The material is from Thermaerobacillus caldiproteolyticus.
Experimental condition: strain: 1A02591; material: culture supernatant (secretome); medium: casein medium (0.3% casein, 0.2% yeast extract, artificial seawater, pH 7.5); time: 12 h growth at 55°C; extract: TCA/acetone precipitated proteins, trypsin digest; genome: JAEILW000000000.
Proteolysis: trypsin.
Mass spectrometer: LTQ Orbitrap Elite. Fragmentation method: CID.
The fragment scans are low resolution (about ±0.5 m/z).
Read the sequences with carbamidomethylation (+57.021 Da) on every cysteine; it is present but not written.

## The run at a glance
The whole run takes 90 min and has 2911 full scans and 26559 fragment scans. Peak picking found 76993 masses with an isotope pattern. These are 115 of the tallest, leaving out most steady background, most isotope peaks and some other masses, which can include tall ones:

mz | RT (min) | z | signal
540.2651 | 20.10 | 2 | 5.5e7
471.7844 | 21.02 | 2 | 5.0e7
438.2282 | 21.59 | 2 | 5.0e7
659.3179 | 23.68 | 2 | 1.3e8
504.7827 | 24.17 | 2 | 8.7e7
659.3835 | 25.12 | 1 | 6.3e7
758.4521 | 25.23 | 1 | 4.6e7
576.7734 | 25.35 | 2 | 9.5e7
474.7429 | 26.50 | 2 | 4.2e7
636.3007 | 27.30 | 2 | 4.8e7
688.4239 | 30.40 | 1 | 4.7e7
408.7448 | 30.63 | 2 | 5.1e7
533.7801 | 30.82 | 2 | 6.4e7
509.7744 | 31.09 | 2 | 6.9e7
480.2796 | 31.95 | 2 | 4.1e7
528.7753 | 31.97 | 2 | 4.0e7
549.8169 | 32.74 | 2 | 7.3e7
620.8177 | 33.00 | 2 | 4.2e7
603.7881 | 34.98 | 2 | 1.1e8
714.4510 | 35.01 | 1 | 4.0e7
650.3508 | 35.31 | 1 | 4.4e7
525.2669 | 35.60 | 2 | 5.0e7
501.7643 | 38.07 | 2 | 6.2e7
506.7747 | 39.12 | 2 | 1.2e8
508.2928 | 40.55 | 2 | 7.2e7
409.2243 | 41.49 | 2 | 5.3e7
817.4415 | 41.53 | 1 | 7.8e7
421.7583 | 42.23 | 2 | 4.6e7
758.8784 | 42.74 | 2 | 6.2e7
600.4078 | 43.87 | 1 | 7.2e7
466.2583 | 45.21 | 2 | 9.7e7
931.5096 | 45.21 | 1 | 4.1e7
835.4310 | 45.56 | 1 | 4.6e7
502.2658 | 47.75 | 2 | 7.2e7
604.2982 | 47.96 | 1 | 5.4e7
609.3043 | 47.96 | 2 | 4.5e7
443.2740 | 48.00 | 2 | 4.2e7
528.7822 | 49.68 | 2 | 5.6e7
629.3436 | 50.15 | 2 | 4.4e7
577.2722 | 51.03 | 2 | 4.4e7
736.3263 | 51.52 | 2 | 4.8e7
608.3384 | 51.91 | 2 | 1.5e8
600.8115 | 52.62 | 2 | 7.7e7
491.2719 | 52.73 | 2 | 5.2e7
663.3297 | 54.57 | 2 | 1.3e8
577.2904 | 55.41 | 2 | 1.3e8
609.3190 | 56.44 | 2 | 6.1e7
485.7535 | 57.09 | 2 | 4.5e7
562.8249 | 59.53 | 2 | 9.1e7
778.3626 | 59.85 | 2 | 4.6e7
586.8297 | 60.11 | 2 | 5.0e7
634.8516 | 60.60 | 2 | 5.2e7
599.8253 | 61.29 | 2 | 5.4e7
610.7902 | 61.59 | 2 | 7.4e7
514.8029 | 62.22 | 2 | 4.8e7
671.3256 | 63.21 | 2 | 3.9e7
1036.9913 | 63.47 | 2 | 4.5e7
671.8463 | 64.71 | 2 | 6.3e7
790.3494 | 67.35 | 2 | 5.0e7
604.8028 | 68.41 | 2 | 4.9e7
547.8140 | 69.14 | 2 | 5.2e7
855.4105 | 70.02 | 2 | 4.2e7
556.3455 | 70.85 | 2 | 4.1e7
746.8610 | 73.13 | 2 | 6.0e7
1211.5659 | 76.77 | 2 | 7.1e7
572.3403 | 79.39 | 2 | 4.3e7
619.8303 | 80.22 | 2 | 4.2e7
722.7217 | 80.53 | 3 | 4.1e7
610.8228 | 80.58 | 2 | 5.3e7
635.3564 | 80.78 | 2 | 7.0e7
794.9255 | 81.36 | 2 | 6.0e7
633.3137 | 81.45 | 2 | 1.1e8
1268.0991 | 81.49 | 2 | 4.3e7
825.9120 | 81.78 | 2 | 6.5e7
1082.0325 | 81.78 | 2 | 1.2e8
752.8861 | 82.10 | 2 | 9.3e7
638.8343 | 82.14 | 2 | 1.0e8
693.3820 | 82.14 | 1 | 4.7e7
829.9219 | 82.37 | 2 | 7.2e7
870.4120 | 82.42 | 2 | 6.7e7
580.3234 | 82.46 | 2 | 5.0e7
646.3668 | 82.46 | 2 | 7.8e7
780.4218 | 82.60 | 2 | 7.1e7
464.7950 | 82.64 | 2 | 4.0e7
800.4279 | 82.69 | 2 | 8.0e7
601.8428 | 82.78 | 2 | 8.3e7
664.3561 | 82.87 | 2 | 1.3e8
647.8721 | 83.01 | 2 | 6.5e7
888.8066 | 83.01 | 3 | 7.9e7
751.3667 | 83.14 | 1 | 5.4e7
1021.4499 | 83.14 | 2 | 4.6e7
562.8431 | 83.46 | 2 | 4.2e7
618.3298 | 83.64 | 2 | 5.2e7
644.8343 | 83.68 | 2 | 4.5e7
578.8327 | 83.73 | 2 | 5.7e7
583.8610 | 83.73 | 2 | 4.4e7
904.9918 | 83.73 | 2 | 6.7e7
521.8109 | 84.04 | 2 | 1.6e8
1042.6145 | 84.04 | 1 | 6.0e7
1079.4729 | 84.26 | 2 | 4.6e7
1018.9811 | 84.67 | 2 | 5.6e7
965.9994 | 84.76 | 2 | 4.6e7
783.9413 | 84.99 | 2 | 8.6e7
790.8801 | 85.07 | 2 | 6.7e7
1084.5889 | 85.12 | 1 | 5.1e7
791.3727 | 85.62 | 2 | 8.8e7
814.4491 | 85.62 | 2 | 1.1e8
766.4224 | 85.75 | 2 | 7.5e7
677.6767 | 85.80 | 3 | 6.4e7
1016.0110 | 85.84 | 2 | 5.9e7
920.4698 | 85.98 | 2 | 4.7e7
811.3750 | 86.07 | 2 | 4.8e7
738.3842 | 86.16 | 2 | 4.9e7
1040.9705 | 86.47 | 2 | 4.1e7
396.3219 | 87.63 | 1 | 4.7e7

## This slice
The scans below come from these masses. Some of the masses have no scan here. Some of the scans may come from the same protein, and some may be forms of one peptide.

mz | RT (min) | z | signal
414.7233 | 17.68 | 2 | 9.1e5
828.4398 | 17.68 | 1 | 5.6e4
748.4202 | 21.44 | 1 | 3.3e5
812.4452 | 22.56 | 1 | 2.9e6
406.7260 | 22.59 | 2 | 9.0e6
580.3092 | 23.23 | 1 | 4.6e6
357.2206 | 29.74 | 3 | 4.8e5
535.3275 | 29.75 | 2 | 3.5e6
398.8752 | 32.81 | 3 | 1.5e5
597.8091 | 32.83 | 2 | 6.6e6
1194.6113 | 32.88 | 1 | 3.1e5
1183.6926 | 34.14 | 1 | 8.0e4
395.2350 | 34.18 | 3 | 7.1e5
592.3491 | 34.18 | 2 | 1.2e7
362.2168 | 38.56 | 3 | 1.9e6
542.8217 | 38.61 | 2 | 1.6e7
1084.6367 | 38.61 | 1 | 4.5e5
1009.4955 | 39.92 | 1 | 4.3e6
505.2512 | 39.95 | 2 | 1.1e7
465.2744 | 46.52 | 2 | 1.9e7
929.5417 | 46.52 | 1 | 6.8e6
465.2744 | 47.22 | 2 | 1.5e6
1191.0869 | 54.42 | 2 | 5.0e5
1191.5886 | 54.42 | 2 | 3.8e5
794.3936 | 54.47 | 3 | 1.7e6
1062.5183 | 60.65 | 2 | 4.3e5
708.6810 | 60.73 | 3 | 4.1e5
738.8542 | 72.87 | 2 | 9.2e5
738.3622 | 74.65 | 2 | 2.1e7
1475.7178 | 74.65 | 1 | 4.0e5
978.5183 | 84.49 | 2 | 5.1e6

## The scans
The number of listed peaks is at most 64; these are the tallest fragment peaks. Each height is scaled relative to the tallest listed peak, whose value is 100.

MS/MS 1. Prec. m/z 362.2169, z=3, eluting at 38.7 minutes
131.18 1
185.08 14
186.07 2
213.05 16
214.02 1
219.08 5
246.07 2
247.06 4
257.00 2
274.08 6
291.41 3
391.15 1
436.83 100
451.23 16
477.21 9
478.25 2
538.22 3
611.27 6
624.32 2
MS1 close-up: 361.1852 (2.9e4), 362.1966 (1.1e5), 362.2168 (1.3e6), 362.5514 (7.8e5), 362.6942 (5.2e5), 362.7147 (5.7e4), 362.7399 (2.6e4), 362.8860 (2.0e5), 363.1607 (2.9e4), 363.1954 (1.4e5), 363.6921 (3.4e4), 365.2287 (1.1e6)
Candidate sequences: {"VLPETLEKR": "uncertain, 60%", "none of these": "uncertain, 40%"}
Source protein: Dihydrolipoyl dehydrogenase (HNR31_000138, A0A7W0BYF8, Thermaerobacillus caldiproteolyticus), if the peptide is right
Explained peaks: 185.08 is a2, 213.05 is b2, 436.83 is y7++

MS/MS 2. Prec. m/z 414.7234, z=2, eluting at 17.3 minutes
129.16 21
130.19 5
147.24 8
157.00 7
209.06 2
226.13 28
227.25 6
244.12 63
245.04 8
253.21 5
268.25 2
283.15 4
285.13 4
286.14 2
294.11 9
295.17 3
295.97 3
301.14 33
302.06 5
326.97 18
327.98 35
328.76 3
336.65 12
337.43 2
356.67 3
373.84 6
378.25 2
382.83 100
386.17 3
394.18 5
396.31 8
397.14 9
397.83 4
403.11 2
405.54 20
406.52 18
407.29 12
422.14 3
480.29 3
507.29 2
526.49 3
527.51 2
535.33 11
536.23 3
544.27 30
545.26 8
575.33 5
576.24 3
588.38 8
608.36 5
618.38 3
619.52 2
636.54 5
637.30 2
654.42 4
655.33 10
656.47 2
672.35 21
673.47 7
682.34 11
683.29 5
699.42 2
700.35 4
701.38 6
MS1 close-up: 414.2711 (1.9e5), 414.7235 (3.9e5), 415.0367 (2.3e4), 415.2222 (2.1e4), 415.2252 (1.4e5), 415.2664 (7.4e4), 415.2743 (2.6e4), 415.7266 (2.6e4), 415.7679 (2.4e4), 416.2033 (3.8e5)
Candidate sequences: {"GVQHLM(ox)K": "secure, 99%"}
Source protein: Dihydrolipoyl dehydrogenase (HNR31_000138, A0A7W0BYF8, Thermaerobacillus caldiproteolyticus)
Explained peaks: 129.16 is a2 or y1-H2O, 147.24 is y1, 157.00 is b2, 285.13 is b3, 294.11 is y2, 336.65 is y5++, 394.18 is a4, 405.54 is precursor-H2O++, 422.14 is b4, 507.29 is a5, 535.33 is b5, 536.23 is b5 iso1, 544.27 is y4, 545.26 is y4 iso1, 655.33 is y5-NH3, 656.47 is y5-NH3 iso1, 672.35 is y5, 673.47 is y5 iso1, 682.34 is b6, 683.29 is b6 iso1

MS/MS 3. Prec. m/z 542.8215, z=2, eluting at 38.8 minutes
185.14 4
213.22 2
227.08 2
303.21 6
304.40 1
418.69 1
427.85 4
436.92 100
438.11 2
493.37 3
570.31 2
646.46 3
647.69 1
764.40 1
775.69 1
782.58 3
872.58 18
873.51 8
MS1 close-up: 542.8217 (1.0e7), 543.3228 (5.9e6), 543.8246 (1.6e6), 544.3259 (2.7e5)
Candidate sequences: {"VLPETLEKR": "secure, 99%"}
Source protein: Dihydrolipoyl dehydrogenase (HNR31_000138, A0A7W0BYF8, Thermaerobacillus caldiproteolyticus)
Explained peaks: 185.14 is a2, 213.22 is b2, 303.21 is y2, 427.85 is y7-H2O++, 436.92 is y7++, 493.37 is y8++, 646.46 is y5, 782.58 is b7, 872.58 is y7, 873.51 is y7 iso1

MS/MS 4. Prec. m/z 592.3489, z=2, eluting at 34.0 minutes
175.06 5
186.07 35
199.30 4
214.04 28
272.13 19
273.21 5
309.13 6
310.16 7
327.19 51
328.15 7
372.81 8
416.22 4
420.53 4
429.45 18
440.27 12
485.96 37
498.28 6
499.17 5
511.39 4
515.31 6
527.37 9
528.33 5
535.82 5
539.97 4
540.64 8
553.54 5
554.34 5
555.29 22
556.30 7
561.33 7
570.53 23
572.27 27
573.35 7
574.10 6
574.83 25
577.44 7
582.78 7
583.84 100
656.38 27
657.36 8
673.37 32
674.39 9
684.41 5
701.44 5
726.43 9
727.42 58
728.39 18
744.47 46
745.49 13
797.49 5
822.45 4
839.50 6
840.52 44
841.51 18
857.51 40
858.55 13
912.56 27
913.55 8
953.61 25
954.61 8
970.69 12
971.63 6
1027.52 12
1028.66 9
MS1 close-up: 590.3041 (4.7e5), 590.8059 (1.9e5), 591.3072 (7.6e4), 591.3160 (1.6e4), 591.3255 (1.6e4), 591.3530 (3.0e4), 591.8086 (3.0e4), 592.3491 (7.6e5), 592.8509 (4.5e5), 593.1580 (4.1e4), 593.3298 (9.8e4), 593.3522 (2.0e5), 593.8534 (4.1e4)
Candidate sequences: {"NVIIATGSRPR": "secure, 99%"}
Source protein: Dihydrolipoyl dehydrogenase (HNR31_000138, A0A7W0BYF8, Thermaerobacillus caldiproteolyticus)
Explained peaks: 175.06 is y1, 186.07 is a2, 214.04 is b2, 272.13 is y2, 309.13 is b3-H2O, 310.16 is b3-NH3, 327.19 is b3, 372.81 is y7++, 429.45 is y8++, 440.27 is b4, 485.96 is y9++, 498.28 is y4-NH3, 511.39 is b5, 515.31 is y4, 554.34 is y5-H2O, 555.29 is y5-NH3, 556.30 is y5-NH3 iso1, 572.27 is y5, 573.35 is y5 iso1, 656.38 is y6-NH3, 657.36 is y6-NH3 iso1, 673.37 is y6, 674.39 is y6 iso1, 726.43 is y7-H2O, 727.42 is y7-NH3, 728.39 is y7-NH3 iso1, 744.47 is y7, 745.49 is y7 iso1, 839.50 is y8-H2O, 857.51 is y8, 858.55 is y8 iso1, 912.56 is b9, 913.55 is b9 iso1, 953.61 is y9-NH3, 954.61 is y9-NH3 iso1, 970.69 is y9, 971.63 is y9 iso1

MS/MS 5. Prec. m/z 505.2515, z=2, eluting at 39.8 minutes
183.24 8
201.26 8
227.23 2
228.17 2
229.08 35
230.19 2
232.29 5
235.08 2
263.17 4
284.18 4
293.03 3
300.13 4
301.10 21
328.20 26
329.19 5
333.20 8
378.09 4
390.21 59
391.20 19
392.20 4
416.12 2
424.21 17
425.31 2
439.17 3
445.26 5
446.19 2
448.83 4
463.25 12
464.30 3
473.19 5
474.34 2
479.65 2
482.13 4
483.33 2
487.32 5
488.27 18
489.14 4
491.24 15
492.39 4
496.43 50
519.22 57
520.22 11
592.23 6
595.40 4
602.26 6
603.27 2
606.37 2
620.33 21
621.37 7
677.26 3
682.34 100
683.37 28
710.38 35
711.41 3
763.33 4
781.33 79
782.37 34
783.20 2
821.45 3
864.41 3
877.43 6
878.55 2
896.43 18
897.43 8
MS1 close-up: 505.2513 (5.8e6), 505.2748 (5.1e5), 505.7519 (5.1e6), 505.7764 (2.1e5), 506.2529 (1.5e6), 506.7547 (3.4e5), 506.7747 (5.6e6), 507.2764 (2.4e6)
Candidate sequences: {"IDVYEGTGR": "secure, 99%"}
Source protein: Dihydrolipoyl dehydrogenase (HNR31_000138, A0A7W0BYF8, Thermaerobacillus caldiproteolyticus)
Explained peaks: 201.26 is a2, 229.08 is b2, 232.29 is y2, 300.13 is a3, 328.20 is b3, 333.20 is y3, 390.21 is y4, 463.25 is a4, 473.19 is b4-H2O, 491.24 is b4, 492.39 is b4 iso1, 496.43 is precursor-H2O++, 519.22 is y5, 520.22 is y5 iso1, 602.26 is b5-H2O, 620.33 is b5, 621.37 is b5 iso1, 677.26 is b6, 682.34 is y6, 683.37 is y6 iso1, 763.33 is y7-H2O, 781.33 is y7, 782.37 is y7 iso1, 896.43 is y8, 897.43 is y8 iso1

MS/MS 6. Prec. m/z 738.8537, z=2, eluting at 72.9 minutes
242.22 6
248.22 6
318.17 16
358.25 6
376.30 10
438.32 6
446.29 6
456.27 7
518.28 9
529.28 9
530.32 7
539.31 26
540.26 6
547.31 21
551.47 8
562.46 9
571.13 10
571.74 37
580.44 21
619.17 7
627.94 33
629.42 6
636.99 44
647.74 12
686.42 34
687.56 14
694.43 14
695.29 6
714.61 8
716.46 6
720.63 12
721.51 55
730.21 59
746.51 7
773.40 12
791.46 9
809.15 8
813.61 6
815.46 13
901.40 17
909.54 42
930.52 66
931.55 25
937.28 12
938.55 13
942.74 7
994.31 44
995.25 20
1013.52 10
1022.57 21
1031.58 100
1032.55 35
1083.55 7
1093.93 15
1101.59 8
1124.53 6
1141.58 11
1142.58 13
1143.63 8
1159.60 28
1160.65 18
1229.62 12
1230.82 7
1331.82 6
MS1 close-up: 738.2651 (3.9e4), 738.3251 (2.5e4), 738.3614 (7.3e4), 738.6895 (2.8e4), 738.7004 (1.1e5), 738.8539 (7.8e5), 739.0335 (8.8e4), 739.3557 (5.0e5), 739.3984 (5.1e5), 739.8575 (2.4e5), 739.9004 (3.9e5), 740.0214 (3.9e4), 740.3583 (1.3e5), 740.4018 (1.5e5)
Candidate sequences: {"GFIQTN(deam)EFYQTK": "secure, 99%"}
Source protein: Dihydrolipoyl dehydrogenase (HNR31_000138, A0A7W0BYF8, Thermaerobacillus caldiproteolyticus)
Explained peaks: 248.22 is y2, 318.17 is b3, 358.25 is y3-H2O, 376.30 is y3, 446.29 is b4, 529.28 is b5-H2O, 539.31 is y4, 540.26 is y4 iso1, 547.31 is b5, 580.44 is y9++, 627.94 is y10-H2O++, 636.99 is y10++, 686.42 is y5, 687.56 is y5 iso1, 730.21 is precursor-H2O++, 773.40 is b7-H2O, 791.46 is b7, 815.46 is y6, 930.52 is y7, 931.55 is y7 iso1, 938.55 is b8, 1013.52 is y8-H2O, 1031.58 is y8, 1032.55 is y8 iso1, 1083.55 is b9-H2O, 1101.59 is b9, 1141.58 is y9-H2O, 1142.58 is y9-NH3, 1143.63 is y9-NH3 iso1, 1159.60 is y9, 1160.65 is y9 iso1, 1229.62 is b10, 1230.82 is b10 iso1

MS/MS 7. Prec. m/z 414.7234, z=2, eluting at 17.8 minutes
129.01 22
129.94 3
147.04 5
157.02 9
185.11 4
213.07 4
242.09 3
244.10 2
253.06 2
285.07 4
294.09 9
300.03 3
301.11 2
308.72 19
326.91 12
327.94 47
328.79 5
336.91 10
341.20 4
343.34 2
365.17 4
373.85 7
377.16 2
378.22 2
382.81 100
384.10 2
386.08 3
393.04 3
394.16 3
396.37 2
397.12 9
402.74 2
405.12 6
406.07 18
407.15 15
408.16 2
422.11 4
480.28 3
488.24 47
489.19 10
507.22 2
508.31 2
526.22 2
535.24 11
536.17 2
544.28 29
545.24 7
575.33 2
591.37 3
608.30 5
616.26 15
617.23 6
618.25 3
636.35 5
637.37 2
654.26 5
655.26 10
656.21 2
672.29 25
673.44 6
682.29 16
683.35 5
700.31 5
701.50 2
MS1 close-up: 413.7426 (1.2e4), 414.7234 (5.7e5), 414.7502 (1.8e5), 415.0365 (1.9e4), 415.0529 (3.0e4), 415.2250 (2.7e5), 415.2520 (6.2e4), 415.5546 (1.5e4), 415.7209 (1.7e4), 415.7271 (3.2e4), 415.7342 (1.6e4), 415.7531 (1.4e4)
Same precursor as scan 2. The peaks in common include scan 2's b4, b5, b6, y1, y2, y4, y5 and y5++.
Candidate sequences: {"GVQHLM(ox)K": "secure, 99%"}
Source protein: Dihydrolipoyl dehydrogenase (HNR31_000138, A0A7W0BYF8, Thermaerobacillus caldiproteolyticus)
Explained peaks: 129.01 is a2 or y1-H2O, 147.04 is y1, 157.02 is b2, 285.07 is b3, 294.09 is y2, 336.91 is y5++, 394.16 is a4, 405.12 is b4-NH3, 407.15 is y3, 408.16 is y3 iso1, 422.11 is b4, 526.22 is y4-H2O, 535.24 is b5, 536.17 is b5 iso1, 544.28 is y4, 545.24 is y4 iso1, 655.26 is y5-NH3, 656.21 is y5-NH3 iso1, 672.29 is y5, 673.44 is y5 iso1, 682.29 is b6, 683.35 is b6 iso1

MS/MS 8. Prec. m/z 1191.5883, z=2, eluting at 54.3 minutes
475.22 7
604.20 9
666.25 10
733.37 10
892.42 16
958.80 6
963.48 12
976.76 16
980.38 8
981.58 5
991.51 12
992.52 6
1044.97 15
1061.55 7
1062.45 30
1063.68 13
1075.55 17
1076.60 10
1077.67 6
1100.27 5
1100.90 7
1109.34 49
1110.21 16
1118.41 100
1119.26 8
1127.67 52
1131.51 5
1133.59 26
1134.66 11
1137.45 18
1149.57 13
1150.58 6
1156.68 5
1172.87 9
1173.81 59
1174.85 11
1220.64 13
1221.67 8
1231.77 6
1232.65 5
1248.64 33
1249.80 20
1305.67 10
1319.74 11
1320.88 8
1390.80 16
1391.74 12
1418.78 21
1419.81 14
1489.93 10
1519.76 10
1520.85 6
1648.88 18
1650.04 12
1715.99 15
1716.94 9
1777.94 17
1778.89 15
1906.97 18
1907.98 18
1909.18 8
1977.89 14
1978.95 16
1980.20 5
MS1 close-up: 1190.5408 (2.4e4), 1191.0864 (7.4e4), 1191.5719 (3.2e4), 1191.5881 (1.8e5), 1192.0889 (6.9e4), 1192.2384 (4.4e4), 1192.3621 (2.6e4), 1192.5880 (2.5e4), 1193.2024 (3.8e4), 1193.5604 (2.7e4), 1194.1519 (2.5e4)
Candidate sequences: {"CVYSRPEVASVGLTEEEAKEK via the M+1 peak": "secure, 99%"}
Source protein: Dihydrolipoyl dehydrogenase (HNR31_000138, A0A7W0BYF8, Thermaerobacillus caldiproteolyticus)
Explained peaks: 475.22 is y4, 666.25 is b5, 733.37 is y6, 892.42 is b7, 963.48 is y8, 991.51 is b8, 992.52 is b8 iso1, 1061.55 is y19++, 1062.45 is b9, 1076.60 is y9, 1077.67 is y9 iso1, 1109.34 is b20-H2O++, 1118.41 is b20++, 1131.51 is b10-H2O, 1133.59 is y10, 1134.66 is y10 iso1, 1149.57 is b10, 1150.58 is b10 iso1, 1220.64 is a11, 1231.77 is b11-NH3, 1248.64 is b11, 1249.80 is b11 iso1, 1305.67 is b12, 1319.74 is y12, 1320.88 is y12 iso1, 1390.80 is y13, 1391.74 is y13 iso1, 1418.78 is b13, 1419.81 is b13 iso1, 1489.93 is y14, 1519.76 is b14, 1520.85 is b14 iso1, 1648.88 is b15, 1650.04 is b15 iso1, 1715.99 is y16, 1716.94 is y16 iso1, 1777.94 is b16, 1778.89 is b16 iso1, 1906.97 is b17, 1907.98 is b17 iso1, 1977.89 is b18, 1978.95 is b18 iso1

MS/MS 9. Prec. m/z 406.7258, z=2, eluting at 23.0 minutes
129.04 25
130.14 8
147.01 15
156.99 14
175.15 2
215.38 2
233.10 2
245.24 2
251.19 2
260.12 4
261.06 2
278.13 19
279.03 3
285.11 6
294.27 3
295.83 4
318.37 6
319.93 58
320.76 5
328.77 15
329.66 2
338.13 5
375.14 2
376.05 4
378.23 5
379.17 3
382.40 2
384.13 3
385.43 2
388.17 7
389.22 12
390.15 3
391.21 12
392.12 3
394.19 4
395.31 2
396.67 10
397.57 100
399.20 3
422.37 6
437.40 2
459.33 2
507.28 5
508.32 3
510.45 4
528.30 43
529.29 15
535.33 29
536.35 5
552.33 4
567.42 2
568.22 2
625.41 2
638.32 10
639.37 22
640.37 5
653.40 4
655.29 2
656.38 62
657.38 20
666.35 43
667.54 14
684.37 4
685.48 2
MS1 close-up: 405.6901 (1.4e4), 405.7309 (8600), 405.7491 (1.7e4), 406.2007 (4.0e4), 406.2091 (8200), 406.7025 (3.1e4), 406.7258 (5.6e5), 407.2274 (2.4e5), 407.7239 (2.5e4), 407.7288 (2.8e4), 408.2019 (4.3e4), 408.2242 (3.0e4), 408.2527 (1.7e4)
Compared with scan 2, the neutral mass is about 16.00 Da lighter. Recurring here: that scan's b2, b3, b5 and y1. Moved by the same mass, divided by the ion's charge: scan 2's b6 to 666.35, y2 to 278.13, y4 to 528.30, y5 to 656.38, y5++ to 328.77.
Candidate sequences: {"GVQHLMK": "secure, 99%"}
Source protein: Dihydrolipoyl dehydrogenase (HNR31_000138, A0A7W0BYF8, Thermaerobacillus caldiproteolyticus)
Explained peaks: 129.04 is a2 or y1-H2O, 147.01 is y1, 156.99 is b2, 260.12 is y2-H2O, 278.13 is y2, 285.11 is b3, 328.77 is y5++, 378.23 is y6++, 391.21 is y3, 392.12 is y3 iso1, 394.19 is a4, 397.57 is precursor-H2O++, 507.28 is a5, 528.30 is y4, 529.29 is y4 iso1, 535.33 is b5, 536.35 is b5 iso1, 638.32 is a6 or y5-H2O, 639.37 is y5-NH3, 640.37 is y5-NH3 iso1, 656.38 is y5, 657.38 is y5 iso1, 666.35 is b6, 667.54 is b6 iso1

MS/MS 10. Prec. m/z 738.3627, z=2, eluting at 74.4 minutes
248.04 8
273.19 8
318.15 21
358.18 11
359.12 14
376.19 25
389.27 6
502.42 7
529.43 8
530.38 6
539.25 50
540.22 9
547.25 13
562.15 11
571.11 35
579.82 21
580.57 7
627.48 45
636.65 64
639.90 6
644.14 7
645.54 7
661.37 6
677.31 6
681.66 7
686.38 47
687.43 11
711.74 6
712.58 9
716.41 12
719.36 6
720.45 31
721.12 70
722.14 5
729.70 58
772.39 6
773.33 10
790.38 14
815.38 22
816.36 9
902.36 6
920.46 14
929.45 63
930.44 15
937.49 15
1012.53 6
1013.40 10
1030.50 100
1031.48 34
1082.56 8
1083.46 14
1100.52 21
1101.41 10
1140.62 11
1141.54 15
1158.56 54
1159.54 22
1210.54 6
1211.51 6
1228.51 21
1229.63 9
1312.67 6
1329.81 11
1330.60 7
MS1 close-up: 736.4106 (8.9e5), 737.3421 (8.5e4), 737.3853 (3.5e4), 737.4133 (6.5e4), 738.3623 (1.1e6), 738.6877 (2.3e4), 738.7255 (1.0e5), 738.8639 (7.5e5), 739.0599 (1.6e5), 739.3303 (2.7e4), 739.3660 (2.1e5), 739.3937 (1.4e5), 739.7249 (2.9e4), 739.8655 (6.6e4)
Relative to scan 6, the neutral mass is about 0.98 Da lighter. Recurring here: that scan's b3, b5, y2, y3, y4, y5, y6 and y10++.
Candidate sequences: {"GFIQTNEFYQTK": "secure, 99%"}
Source protein: Dihydrolipoyl dehydrogenase (HNR31_000138, A0A7W0BYF8, Thermaerobacillus caldiproteolyticus)
Explained peaks: 248.04 is y2, 318.15 is b3, 358.18 is y3-H2O, 359.12 is y3-NH3, 376.19 is y3, 529.43 is b5-H2O, 539.25 is y4, 540.22 is y4 iso1, 547.25 is b5, 579.82 is y9++, 627.48 is y10-H2O++, 636.65 is y10++, 661.37 is b6, 686.38 is y5, 687.43 is y5 iso1, 729.70 is precursor-H2O++, 772.39 is b7-H2O, 773.33 is b7-NH3, 790.38 is b7, 815.38 is y6, 816.36 is y6 iso1, 920.46 is b8-NH3, 929.45 is y7, 930.44 is y7 iso1, 937.49 is b8, 1012.53 is y8-H2O, 1013.40 is y8-NH3, 1030.50 is y8, 1031.48 is y8 iso1, 1082.56 is b9-H2O, 1083.46 is b9-NH3, 1100.52 is b9, 1101.41 is b9 iso1, 1140.62 is y9-H2O, 1141.54 is y9-NH3, 1158.56 is y9, 1159.54 is y9 iso1, 1210.54 is b10-H2O, 1228.51 is b10, 1229.63 is b10 iso1, 1312.67 is b11-NH3

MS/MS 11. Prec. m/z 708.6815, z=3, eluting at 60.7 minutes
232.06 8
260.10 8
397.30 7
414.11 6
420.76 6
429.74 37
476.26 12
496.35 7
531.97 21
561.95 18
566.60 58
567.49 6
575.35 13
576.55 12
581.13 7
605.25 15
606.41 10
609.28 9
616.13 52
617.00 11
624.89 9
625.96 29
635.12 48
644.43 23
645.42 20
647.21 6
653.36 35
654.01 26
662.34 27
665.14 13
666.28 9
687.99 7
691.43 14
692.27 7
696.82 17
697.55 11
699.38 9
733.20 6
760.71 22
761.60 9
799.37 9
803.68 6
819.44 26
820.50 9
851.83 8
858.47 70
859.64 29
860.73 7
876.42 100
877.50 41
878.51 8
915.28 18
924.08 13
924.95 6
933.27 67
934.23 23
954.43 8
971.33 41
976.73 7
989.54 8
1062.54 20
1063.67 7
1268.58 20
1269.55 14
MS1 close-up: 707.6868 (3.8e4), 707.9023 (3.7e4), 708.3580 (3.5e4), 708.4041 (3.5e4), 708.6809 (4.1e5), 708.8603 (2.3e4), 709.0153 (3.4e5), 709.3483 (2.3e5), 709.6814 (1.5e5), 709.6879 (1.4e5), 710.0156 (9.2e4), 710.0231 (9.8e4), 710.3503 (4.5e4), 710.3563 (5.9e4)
Candidate sequences: {"CVYSRPEVASVGLTEEEAK": "secure, 99%"}
Source protein: Dihydrolipoyl dehydrogenase (HNR31_000138, A0A7W0BYF8, Thermaerobacillus caldiproteolyticus)
Explained peaks: 232.06 is a2, 260.10 is b2, 476.26 is y4, 496.35 is b8++, 531.97 is y10++ or b9++, 575.35 is b10++, 605.25 is y5, 624.89 is b11++, 644.43 is b12-H2O++, 653.36 is b12++, 760.71 is b14++, 819.44 is y7, 820.50 is y7 iso1, 851.83 is y16++, 858.47 is y8-H2O, 859.64 is y8-H2O iso1, 876.42 is y8, 877.50 is y8 iso1, 924.08 is y17-H2O++, 933.27 is y17++, 954.43 is b17++, 989.54 is b18++, 1062.54 is y10 or b9

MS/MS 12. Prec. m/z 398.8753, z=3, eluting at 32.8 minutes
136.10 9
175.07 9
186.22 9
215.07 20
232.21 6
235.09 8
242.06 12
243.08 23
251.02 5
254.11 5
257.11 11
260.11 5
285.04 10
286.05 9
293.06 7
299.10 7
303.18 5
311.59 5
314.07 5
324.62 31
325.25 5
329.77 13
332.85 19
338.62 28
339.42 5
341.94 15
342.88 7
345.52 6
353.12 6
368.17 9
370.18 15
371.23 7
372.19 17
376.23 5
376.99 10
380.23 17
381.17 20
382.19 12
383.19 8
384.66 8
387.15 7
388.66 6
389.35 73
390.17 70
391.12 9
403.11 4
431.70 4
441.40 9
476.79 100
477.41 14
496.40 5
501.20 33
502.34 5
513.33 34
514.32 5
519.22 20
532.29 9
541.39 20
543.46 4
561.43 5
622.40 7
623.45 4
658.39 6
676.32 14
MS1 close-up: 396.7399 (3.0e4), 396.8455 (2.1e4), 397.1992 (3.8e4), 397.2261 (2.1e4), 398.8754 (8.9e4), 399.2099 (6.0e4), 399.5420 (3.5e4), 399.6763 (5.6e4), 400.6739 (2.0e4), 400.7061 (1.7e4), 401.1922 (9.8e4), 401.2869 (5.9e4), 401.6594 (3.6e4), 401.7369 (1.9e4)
Relative to scan 5, this peptide measures about 185.12 Da heavier. Recurring here: scan 5's y2, y4 and y5. Moved by the same mass: that scan's b3 to 513.33 (b5 here), b4 to 676.32 (b6 here).
Candidate sequences: {"GKIDVYEGTGR": "secure, 99%"}
Source protein: Dihydrolipoyl dehydrogenase (HNR31_000138, A0A7W0BYF8, Thermaerobacillus caldiproteolyticus)
Explained peaks: 136.10 is imm(Y), 175.07 is y1, 186.22 is b2, 215.07 is y2-NH3, 232.21 is y2, 257.11 is b5++, 260.11 is y5++, 299.10 is b3, 329.77 is b6-H2O++, 338.62 is b6++, 341.94 is y6++, 372.19 is y4-H2O, 390.17 is y4, 431.70 is b8++, 513.33 is b5, 514.32 is b5 iso1, 519.22 is y5, 676.32 is b6

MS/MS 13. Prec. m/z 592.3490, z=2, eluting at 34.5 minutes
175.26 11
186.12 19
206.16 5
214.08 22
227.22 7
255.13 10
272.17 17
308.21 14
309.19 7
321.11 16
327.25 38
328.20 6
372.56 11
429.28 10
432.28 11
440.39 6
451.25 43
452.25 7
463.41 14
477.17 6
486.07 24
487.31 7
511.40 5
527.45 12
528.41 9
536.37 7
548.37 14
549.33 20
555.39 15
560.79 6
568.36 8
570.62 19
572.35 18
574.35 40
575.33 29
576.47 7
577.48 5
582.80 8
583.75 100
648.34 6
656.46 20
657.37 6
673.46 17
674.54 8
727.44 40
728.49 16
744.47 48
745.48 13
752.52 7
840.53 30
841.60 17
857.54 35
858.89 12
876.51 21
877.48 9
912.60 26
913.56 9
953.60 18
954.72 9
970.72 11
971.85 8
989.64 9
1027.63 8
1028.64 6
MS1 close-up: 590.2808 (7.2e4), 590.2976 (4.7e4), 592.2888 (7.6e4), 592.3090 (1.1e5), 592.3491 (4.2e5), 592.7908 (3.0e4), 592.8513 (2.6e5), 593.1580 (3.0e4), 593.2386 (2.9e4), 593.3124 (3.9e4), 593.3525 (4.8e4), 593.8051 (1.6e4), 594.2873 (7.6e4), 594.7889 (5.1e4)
The same precursor as scan 4. The peaks in common include that scan's y2, y5, y6, y7, y8, y8++, y9 and y9++.
Candidate sequences: {"NVIIATGSRPR": "secure, 99%"}
Source protein: Dihydrolipoyl dehydrogenase (HNR31_000138, A0A7W0BYF8, Thermaerobacillus caldiproteolyticus)
Explained peaks: 175.26 is y1, 186.12 is a2, 214.08 is b2, 272.17 is y2, 327.25 is b3, 429.28 is y8++, 440.39 is b4, 486.07 is y9++, 511.40 is b5, 555.39 is y5-NH3, 572.35 is y5, 583.75 is precursor-H2O++, 673.46 is y6, 674.54 is y6 iso1, 727.44 is y7-NH3, 728.49 is y7-NH3 iso1, 744.47 is y7, 745.48 is y7 iso1, 840.53 is y8-NH3, 841.60 is y8-NH3 iso1, 857.54 is y8, 912.60 is b9, 913.56 is b9 iso1, 953.60 is y9-NH3, 954.72 is y9-NH3 iso1, 970.72 is y9, 971.85 is y9 iso1

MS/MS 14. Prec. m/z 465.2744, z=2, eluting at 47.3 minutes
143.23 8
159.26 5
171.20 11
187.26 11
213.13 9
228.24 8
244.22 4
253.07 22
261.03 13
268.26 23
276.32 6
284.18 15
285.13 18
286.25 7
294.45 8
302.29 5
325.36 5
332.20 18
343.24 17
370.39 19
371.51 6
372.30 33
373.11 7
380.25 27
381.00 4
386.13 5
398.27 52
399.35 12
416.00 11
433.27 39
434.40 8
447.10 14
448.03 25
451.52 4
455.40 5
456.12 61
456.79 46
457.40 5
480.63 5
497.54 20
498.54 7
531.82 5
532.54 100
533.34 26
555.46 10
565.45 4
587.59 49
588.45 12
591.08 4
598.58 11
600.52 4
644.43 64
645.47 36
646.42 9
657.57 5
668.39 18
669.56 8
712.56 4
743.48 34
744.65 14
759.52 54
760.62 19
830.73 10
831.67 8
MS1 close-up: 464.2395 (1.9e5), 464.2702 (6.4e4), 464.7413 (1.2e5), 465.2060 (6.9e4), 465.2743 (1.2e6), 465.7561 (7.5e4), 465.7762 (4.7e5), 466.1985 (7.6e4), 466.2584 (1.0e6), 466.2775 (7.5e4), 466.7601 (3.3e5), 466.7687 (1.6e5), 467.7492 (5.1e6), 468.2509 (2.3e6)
Candidate sequences: {"GINIVTNAK": "secure, 99%"}
Source protein: Dihydrolipoyl dehydrogenase (HNR31_000138, A0A7W0BYF8, Thermaerobacillus caldiproteolyticus)
Explained peaks: 143.23 is a2, 171.20 is b2, 268.26 is b3-NH3, 285.13 is b3, 332.20 is y3, 380.25 is b4-H2O or y7++, 398.27 is b4, 399.35 is b4 iso1, 433.27 is y4, 434.40 is y4 iso1, 456.12 is precursor-H2O++, 532.54 is y5, 645.47 is y6, 646.42 is y6 iso1, 712.56 is b7, 759.52 is y7, 760.62 is y7 iso1

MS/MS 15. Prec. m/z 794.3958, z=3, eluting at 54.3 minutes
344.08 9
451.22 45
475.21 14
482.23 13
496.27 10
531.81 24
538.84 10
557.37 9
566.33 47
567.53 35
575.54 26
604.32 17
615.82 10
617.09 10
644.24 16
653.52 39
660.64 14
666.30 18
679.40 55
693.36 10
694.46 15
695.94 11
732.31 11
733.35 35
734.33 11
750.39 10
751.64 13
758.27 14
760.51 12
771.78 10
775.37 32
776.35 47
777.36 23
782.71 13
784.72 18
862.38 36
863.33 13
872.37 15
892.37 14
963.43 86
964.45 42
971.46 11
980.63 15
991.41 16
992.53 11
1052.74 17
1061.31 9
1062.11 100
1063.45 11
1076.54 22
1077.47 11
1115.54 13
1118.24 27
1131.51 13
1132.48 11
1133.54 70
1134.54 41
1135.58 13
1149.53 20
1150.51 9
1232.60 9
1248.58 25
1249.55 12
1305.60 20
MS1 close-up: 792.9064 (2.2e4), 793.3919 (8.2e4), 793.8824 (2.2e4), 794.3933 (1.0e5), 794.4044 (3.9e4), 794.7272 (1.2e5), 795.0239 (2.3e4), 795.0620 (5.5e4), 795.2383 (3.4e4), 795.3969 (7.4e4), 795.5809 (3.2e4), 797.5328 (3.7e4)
Against scan 11, this peptide measures about 257.14 Da heavier. The peaks in common include scan 11's b8++, b10++, b12++ and b14++. Shifted by that mass, divided by the ion's charge: scan 11's b18++ to 1118.24 (b20++ here), y4 to 733.35 (y6 here), y5 to 862.38 (y7 here), y7 to 1076.54 (y9 here), y8 to 1133.54 (y10 here).
Candidate sequences: {"CVYSRPEVASVGLTEEEAKEK": "secure, 99%"}
Source protein: Dihydrolipoyl dehydrogenase (HNR31_000138, A0A7W0BYF8, Thermaerobacillus caldiproteolyticus)
Explained peaks: 475.21 is y4, 482.23 is a4 or y8++, 496.27 is b8++, 531.81 is b9++, 538.84 is y9++, 566.33 is b10-H2O++, 575.54 is b10++, 604.32 is y5, 615.82 is b11-H2O++, 617.09 is y11++, 653.52 is b12++, 660.64 is y12++, 666.30 is b5, 695.94 is y13++, 733.35 is y6, 734.33 is y6 iso1, 760.51 is b14++, 862.38 is y7, 863.33 is y7 iso1, 892.37 is b7, 963.43 is y8, 964.45 is y8 iso1, 991.41 is b8, 992.53 is b8 iso1, 1076.54 is y9, 1077.47 is y9 iso1, 1115.54 is y10-H2O, 1118.24 is b20++, 1131.51 is b10-H2O, 1132.48 is b10-H2O iso1, 1133.54 is y10, 1134.54 is y10 iso1, 1149.53 is b10, 1150.51 is b10 iso1, 1232.60 is y11, 1248.58 is b11, 1249.55 is b11 iso1, 1305.60 is b12

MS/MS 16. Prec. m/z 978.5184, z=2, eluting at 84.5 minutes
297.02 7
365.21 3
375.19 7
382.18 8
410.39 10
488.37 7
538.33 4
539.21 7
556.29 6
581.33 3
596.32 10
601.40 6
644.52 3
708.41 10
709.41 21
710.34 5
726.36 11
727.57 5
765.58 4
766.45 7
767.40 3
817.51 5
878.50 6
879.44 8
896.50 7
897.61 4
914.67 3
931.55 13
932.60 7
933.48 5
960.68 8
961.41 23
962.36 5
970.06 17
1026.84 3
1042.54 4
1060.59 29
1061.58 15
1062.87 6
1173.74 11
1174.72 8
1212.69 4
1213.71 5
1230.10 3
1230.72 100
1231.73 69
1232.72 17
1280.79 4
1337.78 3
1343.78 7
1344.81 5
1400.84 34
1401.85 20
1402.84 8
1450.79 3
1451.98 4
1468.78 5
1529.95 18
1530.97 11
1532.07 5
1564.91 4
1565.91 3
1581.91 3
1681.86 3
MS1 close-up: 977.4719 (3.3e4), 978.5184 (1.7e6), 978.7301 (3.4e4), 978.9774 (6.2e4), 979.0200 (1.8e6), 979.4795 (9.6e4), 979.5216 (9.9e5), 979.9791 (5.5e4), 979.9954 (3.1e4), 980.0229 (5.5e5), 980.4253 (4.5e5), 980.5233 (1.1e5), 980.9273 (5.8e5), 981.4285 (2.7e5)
Candidate sequences: {"QANIEGIGLENTDIIVEK": "secure, 99%"}
Source protein: Dihydrolipoyl dehydrogenase (HNR31_000138, A0A7W0BYF8, Thermaerobacillus caldiproteolyticus)
Explained peaks: 375.19 is y3, 410.39 is b4-NH3, 488.37 is y4, 538.33 is b5-H2O, 539.21 is b5-NH3, 556.29 is b5, 596.32 is b6-NH3, 601.40 is y5, 708.41 is b7-H2O, 709.41 is b7-NH3, 710.34 is b7-NH3 iso1, 726.36 is b7, 766.45 is b8-NH3, 767.40 is b8-NH3 iso1, 817.51 is y7, 878.50 is b9-H2O, 879.44 is b9-NH3 or y16++, 896.50 is b9, 897.61 is b9 iso1, 931.55 is y8, 932.60 is y8 iso1, 1042.54 is y9-H2O, 1060.59 is y9, 1061.58 is y9 iso1, 1173.74 is y10, 1174.72 is y10 iso1, 1213.71 is y11-NH3, 1230.72 is y11, 1231.73 is y11 iso1, 1337.78 is b13-H2O, 1343.78 is y12, 1344.81 is y12 iso1, 1400.84 is y13, 1401.85 is y13 iso1, 1450.79 is b14-H2O, 1468.78 is b14, 1529.95 is y14, 1530.97 is y14 iso1, 1564.91 is b15-NH3, 1565.91 is b15-NH3 iso1, 1581.91 is b15

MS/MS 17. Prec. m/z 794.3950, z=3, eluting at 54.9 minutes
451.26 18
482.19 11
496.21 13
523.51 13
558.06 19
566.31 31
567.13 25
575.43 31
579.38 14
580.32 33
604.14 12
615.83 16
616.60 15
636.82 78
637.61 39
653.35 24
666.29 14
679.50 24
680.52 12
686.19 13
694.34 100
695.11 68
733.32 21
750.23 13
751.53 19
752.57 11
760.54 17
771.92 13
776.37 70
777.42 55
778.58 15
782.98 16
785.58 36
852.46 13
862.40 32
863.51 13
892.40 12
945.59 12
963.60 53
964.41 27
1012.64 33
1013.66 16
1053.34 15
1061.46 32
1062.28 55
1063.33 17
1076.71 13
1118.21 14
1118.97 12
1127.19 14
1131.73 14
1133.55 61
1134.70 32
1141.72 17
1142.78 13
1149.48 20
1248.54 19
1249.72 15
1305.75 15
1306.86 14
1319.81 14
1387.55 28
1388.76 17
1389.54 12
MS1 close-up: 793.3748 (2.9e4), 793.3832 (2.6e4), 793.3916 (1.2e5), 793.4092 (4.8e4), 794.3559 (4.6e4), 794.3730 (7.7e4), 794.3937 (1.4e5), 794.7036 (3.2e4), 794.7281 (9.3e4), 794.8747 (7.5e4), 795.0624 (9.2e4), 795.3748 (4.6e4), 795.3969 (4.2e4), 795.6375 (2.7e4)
The same precursor as scan 15. Recurring here: scan 15's b11, b12++, b14++, b20++, y6, y7, y8 and y10.
Candidate sequences: {"CVYSRPEVASVGLTEEEAKEK": "secure, 99%"}
Source protein: Dihydrolipoyl dehydrogenase (HNR31_000138, A0A7W0BYF8, Thermaerobacillus caldiproteolyticus)
Explained peaks: 482.19 is a4 or y8++, 496.21 is b8++, 566.31 is b10-H2O++, 575.43 is b10++, 615.83 is b11-H2O++, 653.35 is b12++, 666.29 is b5, 733.32 is y6, 751.53 is b14-H2O++, 760.54 is b14++, 862.40 is y7, 863.51 is y7 iso1, 892.40 is b7, 963.60 is y8, 964.41 is y8 iso1, 1061.46 is y19++, 1118.21 is b20++, 1133.55 is y10, 1134.70 is y10 iso1, 1149.48 is b10, 1248.54 is b11, 1249.72 is b11 iso1

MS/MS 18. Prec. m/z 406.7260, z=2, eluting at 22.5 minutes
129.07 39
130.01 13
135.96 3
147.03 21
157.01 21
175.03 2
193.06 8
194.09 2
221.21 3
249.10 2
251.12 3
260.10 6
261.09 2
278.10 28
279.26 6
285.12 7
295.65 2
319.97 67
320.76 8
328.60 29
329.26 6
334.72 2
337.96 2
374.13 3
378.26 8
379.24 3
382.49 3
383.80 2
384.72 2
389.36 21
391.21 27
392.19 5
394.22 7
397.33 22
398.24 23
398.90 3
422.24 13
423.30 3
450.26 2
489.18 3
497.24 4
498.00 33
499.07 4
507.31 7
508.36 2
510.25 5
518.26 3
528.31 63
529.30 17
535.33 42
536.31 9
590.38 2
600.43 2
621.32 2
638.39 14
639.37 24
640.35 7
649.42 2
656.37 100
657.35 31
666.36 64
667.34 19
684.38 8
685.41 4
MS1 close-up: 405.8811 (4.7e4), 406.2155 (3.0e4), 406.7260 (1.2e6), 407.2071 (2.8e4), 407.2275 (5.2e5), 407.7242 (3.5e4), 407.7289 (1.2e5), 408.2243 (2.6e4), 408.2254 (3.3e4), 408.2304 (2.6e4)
The same precursor as scan 9. Recurring here: that scan's b5, b6, y1, y2, y3, y4, y5 and y5++.
Candidate sequences: {"GVQHLMK": "secure, 99%"}
Source protein: Dihydrolipoyl dehydrogenase (HNR31_000138, A0A7W0BYF8, Thermaerobacillus caldiproteolyticus)
Explained peaks: 129.07 is a2, 147.03 is y1, 157.01 is b2, 260.10 is y2-H2O, 278.10 is y2, 285.12 is b3, 328.60 is y5++, 391.21 is y3, 392.19 is y3 iso1, 394.22 is a4, 422.24 is b4, 423.30 is b4 iso1, 507.31 is a5, 518.26 is b5-NH3, 528.31 is y4, 529.30 is y4 iso1, 535.33 is b5, 536.31 is b5 iso1, 638.39 is a6 or y5-H2O, 639.37 is y5-NH3, 640.35 is y5-NH3 iso1, 649.42 is b6-NH3, 656.37 is y5, 657.35 is y5 iso1, 666.36 is b6, 667.34 is b6 iso1

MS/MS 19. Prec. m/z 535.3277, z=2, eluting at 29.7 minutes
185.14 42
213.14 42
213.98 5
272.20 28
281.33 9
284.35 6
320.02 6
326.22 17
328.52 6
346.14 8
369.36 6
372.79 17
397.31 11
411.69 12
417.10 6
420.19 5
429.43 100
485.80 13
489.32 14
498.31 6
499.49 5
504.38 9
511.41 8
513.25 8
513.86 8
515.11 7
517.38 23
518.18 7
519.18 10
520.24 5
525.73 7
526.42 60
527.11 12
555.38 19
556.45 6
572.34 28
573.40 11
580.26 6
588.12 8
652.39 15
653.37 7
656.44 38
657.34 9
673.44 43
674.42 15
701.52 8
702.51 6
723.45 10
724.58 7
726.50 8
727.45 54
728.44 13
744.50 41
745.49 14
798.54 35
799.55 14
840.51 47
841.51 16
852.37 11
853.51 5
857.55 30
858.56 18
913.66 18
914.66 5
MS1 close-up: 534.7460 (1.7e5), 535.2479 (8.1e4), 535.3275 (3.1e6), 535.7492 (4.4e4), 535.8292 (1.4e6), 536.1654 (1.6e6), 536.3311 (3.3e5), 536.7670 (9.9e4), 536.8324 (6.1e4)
Relative to scan 4, this peptide measures about 114.04 Da lighter. Recurring here: that scan's y2, y5, y6, y7, y7++, y8, y8++ and y9++. Shifted by that mass: scan 4's b3 to 213.14 (b2 here), b4 to 326.22 (b3 here), b5 to 397.31 (b4 here), b9 to 798.54 (b8 here).
Candidate sequences: {"VIIATGSRPR": "secure, 99%"}
Source protein: Dihydrolipoyl dehydrogenase (HNR31_000138, A0A7W0BYF8, Thermaerobacillus caldiproteolyticus)
Explained peaks: 185.14 is a2, 213.14 is b2, 272.20 is y2, 326.22 is b3, 369.36 is a4, 372.79 is y7++, 397.31 is b4, 429.43 is y8++, 485.80 is y9++, 526.42 is precursor-H2O++, 555.38 is b6, 556.45 is b6 iso1, 572.34 is y5, 573.40 is y5 iso1, 673.44 is y6, 674.42 is y6 iso1, 726.50 is y7-H2O, 727.45 is y7-NH3, 728.44 is y7-NH3 iso1, 744.50 is y7, 745.49 is y7 iso1, 798.54 is b8, 799.55 is b8 iso1, 840.51 is y8-NH3, 841.51 is y8-NH3 iso1, 857.55 is y8, 858.56 is y8 iso1

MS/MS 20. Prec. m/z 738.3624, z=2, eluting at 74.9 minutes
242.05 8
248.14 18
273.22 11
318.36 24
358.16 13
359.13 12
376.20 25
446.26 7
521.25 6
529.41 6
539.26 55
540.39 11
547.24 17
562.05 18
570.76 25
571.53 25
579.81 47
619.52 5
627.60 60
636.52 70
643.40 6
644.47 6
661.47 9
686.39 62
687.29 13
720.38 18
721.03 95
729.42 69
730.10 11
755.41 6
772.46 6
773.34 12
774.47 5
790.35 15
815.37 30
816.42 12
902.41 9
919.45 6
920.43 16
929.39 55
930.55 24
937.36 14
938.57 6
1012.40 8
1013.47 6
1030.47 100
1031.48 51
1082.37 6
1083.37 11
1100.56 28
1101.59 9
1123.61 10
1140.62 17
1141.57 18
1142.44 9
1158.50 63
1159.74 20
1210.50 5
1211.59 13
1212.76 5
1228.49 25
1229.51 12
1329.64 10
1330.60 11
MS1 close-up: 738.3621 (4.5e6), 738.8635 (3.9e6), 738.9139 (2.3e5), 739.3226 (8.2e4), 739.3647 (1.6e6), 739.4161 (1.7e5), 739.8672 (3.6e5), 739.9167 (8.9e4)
Same precursor as scan 10. Shared peaks include scan 10's y4, y5, y6, y7, y8, y9, y9++ and y10++.
Candidate sequences: {"GFIQTNEFYQTK": "secure, 99%"}
Source protein: Dihydrolipoyl dehydrogenase (HNR31_000138, A0A7W0BYF8, Thermaerobacillus caldiproteolyticus)
Explained peaks: 248.14 is y2, 358.16 is y3-H2O, 376.20 is y3, 446.26 is b4, 521.25 is y4-H2O, 529.41 is b5-H2O, 539.26 is y4, 540.39 is y4 iso1, 547.24 is b5, 570.76 is y9-H2O++, 579.81 is y9++, 636.52 is y10++, 643.40 is b6-H2O, 686.39 is y5, 687.29 is y5 iso1, 729.42 is precursor-H2O++, 772.46 is b7-H2O, 773.34 is b7-NH3, 774.47 is b7-NH3 iso1, 790.35 is b7, 815.37 is y6, 816.42 is y6 iso1, 919.45 is b8-H2O, 920.43 is b8-NH3, 929.39 is y7, 930.55 is y7 iso1, 937.36 is b8, 1030.47 is y8, 1031.48 is y8 iso1, 1082.37 is b9-H2O, 1083.37 is b9-NH3, 1100.56 is b9, 1101.59 is b9 iso1, 1141.57 is y9-NH3, 1142.44 is y9-NH3 iso1, 1158.50 is y9, 1210.50 is b10-H2O, 1211.59 is b10-NH3, 1212.76 is b10-NH3 iso1, 1228.49 is b10, 1229.51 is b10 iso1, 1329.64 is b11, 1330.60 is b11 iso1

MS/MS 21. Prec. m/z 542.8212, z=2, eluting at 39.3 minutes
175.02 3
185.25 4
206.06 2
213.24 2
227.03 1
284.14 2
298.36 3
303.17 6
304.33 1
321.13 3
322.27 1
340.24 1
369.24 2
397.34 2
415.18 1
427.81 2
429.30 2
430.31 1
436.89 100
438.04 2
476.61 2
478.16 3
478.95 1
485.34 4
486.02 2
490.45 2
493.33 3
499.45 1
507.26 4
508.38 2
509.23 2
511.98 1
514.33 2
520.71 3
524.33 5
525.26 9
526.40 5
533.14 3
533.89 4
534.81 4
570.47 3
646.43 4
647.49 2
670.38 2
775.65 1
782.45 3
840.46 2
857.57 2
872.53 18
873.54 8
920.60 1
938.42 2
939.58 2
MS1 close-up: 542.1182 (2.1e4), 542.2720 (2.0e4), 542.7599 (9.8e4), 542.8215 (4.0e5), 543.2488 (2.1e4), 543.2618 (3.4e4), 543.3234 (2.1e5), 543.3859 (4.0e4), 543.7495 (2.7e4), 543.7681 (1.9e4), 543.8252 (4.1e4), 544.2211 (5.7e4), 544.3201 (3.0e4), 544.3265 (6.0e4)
The same precursor as scan 3. Shared peaks include scan 3's b2, b7, y2, y5, y7, y7++ and y8++.
Candidate sequences: {"VLPETLEKR": "secure, 98%"}
Source protein: Dihydrolipoyl dehydrogenase (HNR31_000138, A0A7W0BYF8, Thermaerobacillus caldiproteolyticus)
Explained peaks: 175.02 is y1, 185.25 is a2, 213.24 is b2, 303.17 is y2, 436.89 is y7++, 493.33 is y8++, 533.89 is precursor-H2O++, 646.43 is y5, 647.49 is y5 iso1, 782.45 is b7, 872.53 is y7, 873.54 is y7 iso1

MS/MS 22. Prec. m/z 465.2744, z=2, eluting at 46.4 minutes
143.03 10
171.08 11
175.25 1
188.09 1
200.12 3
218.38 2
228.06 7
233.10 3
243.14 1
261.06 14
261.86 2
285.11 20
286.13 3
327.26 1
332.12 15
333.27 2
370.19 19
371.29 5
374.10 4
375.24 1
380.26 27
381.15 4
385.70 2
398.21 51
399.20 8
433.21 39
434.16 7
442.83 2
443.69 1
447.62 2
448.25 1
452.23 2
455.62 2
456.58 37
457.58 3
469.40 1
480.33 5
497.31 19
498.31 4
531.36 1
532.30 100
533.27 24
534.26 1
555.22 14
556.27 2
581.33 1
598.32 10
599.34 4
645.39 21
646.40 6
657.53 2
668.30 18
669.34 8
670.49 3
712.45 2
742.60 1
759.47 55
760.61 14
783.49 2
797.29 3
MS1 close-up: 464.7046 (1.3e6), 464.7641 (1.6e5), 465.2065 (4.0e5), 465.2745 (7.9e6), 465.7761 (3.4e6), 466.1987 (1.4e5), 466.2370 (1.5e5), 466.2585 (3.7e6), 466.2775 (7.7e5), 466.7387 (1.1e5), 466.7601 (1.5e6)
Same precursor as scan 14. Recurring here: scan 14's b3, b4, b7, y3, y4, y5, y6 and y7.
Candidate sequences: {"GINIVTNAK": "secure, 99%"}
Source protein: Dihydrolipoyl dehydrogenase (HNR31_000138, A0A7W0BYF8, Thermaerobacillus caldiproteolyticus)
Explained peaks: 143.03 is a2, 171.08 is b2, 200.12 is y2-H2O, 285.11 is b3, 332.12 is y3, 370.19 is a4, 380.26 is y7++ or b4-H2O, 398.21 is b4, 399.20 is b4 iso1, 433.21 is y4, 434.16 is y4 iso1, 456.58 is precursor-H2O++, 480.33 is b5-NH3, 497.31 is b5, 498.31 is b5 iso1, 532.30 is y5, 533.27 is y5 iso1, 598.32 is b6, 599.34 is b6 iso1, 645.39 is y6, 646.40 is y6 iso1, 712.45 is b7, 759.47 is y7, 760.61 is y7 iso1

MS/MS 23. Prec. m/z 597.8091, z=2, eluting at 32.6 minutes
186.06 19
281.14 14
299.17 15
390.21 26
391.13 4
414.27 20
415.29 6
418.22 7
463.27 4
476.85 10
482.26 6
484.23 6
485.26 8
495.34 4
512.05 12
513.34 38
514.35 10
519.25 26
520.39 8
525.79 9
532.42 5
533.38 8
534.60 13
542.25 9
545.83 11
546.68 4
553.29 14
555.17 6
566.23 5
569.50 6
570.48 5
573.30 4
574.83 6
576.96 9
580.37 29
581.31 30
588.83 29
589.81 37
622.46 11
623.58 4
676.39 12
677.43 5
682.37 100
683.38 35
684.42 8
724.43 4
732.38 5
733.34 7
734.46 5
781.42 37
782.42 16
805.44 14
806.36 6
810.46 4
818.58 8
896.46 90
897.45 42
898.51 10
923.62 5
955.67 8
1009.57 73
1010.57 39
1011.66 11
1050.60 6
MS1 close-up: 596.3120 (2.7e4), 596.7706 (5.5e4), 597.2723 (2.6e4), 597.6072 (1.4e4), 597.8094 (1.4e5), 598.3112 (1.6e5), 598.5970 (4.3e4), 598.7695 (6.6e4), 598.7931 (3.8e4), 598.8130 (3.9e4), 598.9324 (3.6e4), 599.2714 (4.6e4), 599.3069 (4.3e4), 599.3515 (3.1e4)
The same neutral mass as scan 12, at another charge and at about the same time. Shared peaks include that scan's b2, b3, b5, b6, y4 and y5.
Candidate sequences: {"GKIDVYEGTGR": "secure, 99%"}
Source protein: Dihydrolipoyl dehydrogenase (HNR31_000138, A0A7W0BYF8, Thermaerobacillus caldiproteolyticus)
Explained peaks: 186.06 is b2, 281.14 is b3-H2O, 299.17 is b3, 390.21 is y4, 391.13 is y4 iso1, 414.27 is b4, 415.29 is b4 iso1, 495.34 is b5-H2O, 513.34 is b5, 514.35 is b5 iso1, 519.25 is y5, 520.39 is y5 iso1, 569.50 is y10++, 588.83 is precursor-H2O++, 676.39 is b6, 677.43 is b6 iso1, 682.37 is y6, 683.38 is y6 iso1, 781.42 is y7, 782.42 is y7 iso1, 805.44 is b7, 806.36 is b7 iso1, 896.46 is y8, 897.45 is y8 iso1, 1009.57 is y9, 1010.57 is y9 iso1

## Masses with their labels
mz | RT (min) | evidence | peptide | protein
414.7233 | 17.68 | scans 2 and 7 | GVQHLM(ox)K | Dihydrolipoyl dehydrogenase (A0A7W0BYF8)
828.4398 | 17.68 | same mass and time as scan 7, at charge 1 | GVQHLM(ox)K | Dihydrolipoyl dehydrogenase (A0A7W0BYF8)
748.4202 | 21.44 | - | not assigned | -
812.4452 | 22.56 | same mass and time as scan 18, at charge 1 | GVQHLMK | Dihydrolipoyl dehydrogenase (A0A7W0BYF8)
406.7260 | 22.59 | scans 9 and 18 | GVQHLMK | Dihydrolipoyl dehydrogenase (A0A7W0BYF8)
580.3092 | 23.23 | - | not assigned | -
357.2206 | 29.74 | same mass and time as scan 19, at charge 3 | VIIATGSRPR | Dihydrolipoyl dehydrogenase (A0A7W0BYF8)
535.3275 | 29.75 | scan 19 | VIIATGSRPR | Dihydrolipoyl dehydrogenase (A0A7W0BYF8)
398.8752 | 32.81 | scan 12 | GKIDVYEGTGR | Dihydrolipoyl dehydrogenase (A0A7W0BYF8)
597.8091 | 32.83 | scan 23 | GKIDVYEGTGR | Dihydrolipoyl dehydrogenase (A0A7W0BYF8)
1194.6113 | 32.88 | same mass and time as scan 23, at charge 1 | GKIDVYEGTGR | Dihydrolipoyl dehydrogenase (A0A7W0BYF8)
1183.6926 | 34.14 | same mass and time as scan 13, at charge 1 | NVIIATGSRPR | Dihydrolipoyl dehydrogenase (A0A7W0BYF8)
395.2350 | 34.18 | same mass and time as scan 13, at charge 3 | NVIIATGSRPR | Dihydrolipoyl dehydrogenase (A0A7W0BYF8)
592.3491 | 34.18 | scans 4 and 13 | NVIIATGSRPR | Dihydrolipoyl dehydrogenase (A0A7W0BYF8)
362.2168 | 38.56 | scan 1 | VLPETLEKR (uncertain) | Dihydrolipoyl dehydrogenase (A0A7W0BYF8), if the peptide is right
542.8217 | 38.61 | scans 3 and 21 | VLPETLEKR | Dihydrolipoyl dehydrogenase (A0A7W0BYF8)
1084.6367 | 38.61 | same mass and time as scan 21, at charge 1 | VLPETLEKR | Dihydrolipoyl dehydrogenase (A0A7W0BYF8)
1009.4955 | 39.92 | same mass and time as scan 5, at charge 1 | IDVYEGTGR | Dihydrolipoyl dehydrogenase (A0A7W0BYF8)
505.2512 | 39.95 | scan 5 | IDVYEGTGR | Dihydrolipoyl dehydrogenase (A0A7W0BYF8)
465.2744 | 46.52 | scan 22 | GINIVTNAK | Dihydrolipoyl dehydrogenase (A0A7W0BYF8)
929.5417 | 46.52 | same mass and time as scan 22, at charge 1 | GINIVTNAK | Dihydrolipoyl dehydrogenase (A0A7W0BYF8)
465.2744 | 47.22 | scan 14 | GINIVTNAK | Dihydrolipoyl dehydrogenase (A0A7W0BYF8)
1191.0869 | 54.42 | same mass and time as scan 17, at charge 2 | CVYSRPEVASVGLTEEEAKEK | Dihydrolipoyl dehydrogenase (A0A7W0BYF8)
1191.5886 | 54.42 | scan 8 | CVYSRPEVASVGLTEEEAKEK via the M+1 peak | Dihydrolipoyl dehydrogenase (A0A7W0BYF8)
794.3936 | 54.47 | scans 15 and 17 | CVYSRPEVASVGLTEEEAKEK | Dihydrolipoyl dehydrogenase (A0A7W0BYF8)
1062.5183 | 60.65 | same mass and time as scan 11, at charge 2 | CVYSRPEVASVGLTEEEAK | Dihydrolipoyl dehydrogenase (A0A7W0BYF8)
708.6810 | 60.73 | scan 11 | CVYSRPEVASVGLTEEEAK | Dihydrolipoyl dehydrogenase (A0A7W0BYF8)
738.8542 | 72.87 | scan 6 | GFIQTN(deam)EFYQTK | Dihydrolipoyl dehydrogenase (A0A7W0BYF8)
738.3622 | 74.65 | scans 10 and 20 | GFIQTNEFYQTK | Dihydrolipoyl dehydrogenase (A0A7W0BYF8)
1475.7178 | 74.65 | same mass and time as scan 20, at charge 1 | GFIQTNEFYQTK | Dihydrolipoyl dehydrogenase (A0A7W0BYF8)
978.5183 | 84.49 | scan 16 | QANIEGIGLENTDIIVEK | Dihydrolipoyl dehydrogenase (A0A7W0BYF8)

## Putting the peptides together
- Scans 2, 3, 4, 5, 6, 7, 8, 9, 10, 11, 12, 13, 14, 15, 16, 17, 18, 19, 20, 21, 22 and 23: 11 peptides of Dihydrolipoyl dehydrogenase (HNR31_000138, A0A7W0BYF8, Thermaerobacillus caldiproteolyticus). These scans cover residues 97-103, 105-115, 146-156, 236-253, 281-310 and 357-377 of its 473 residues. Scan 1 may belong here too.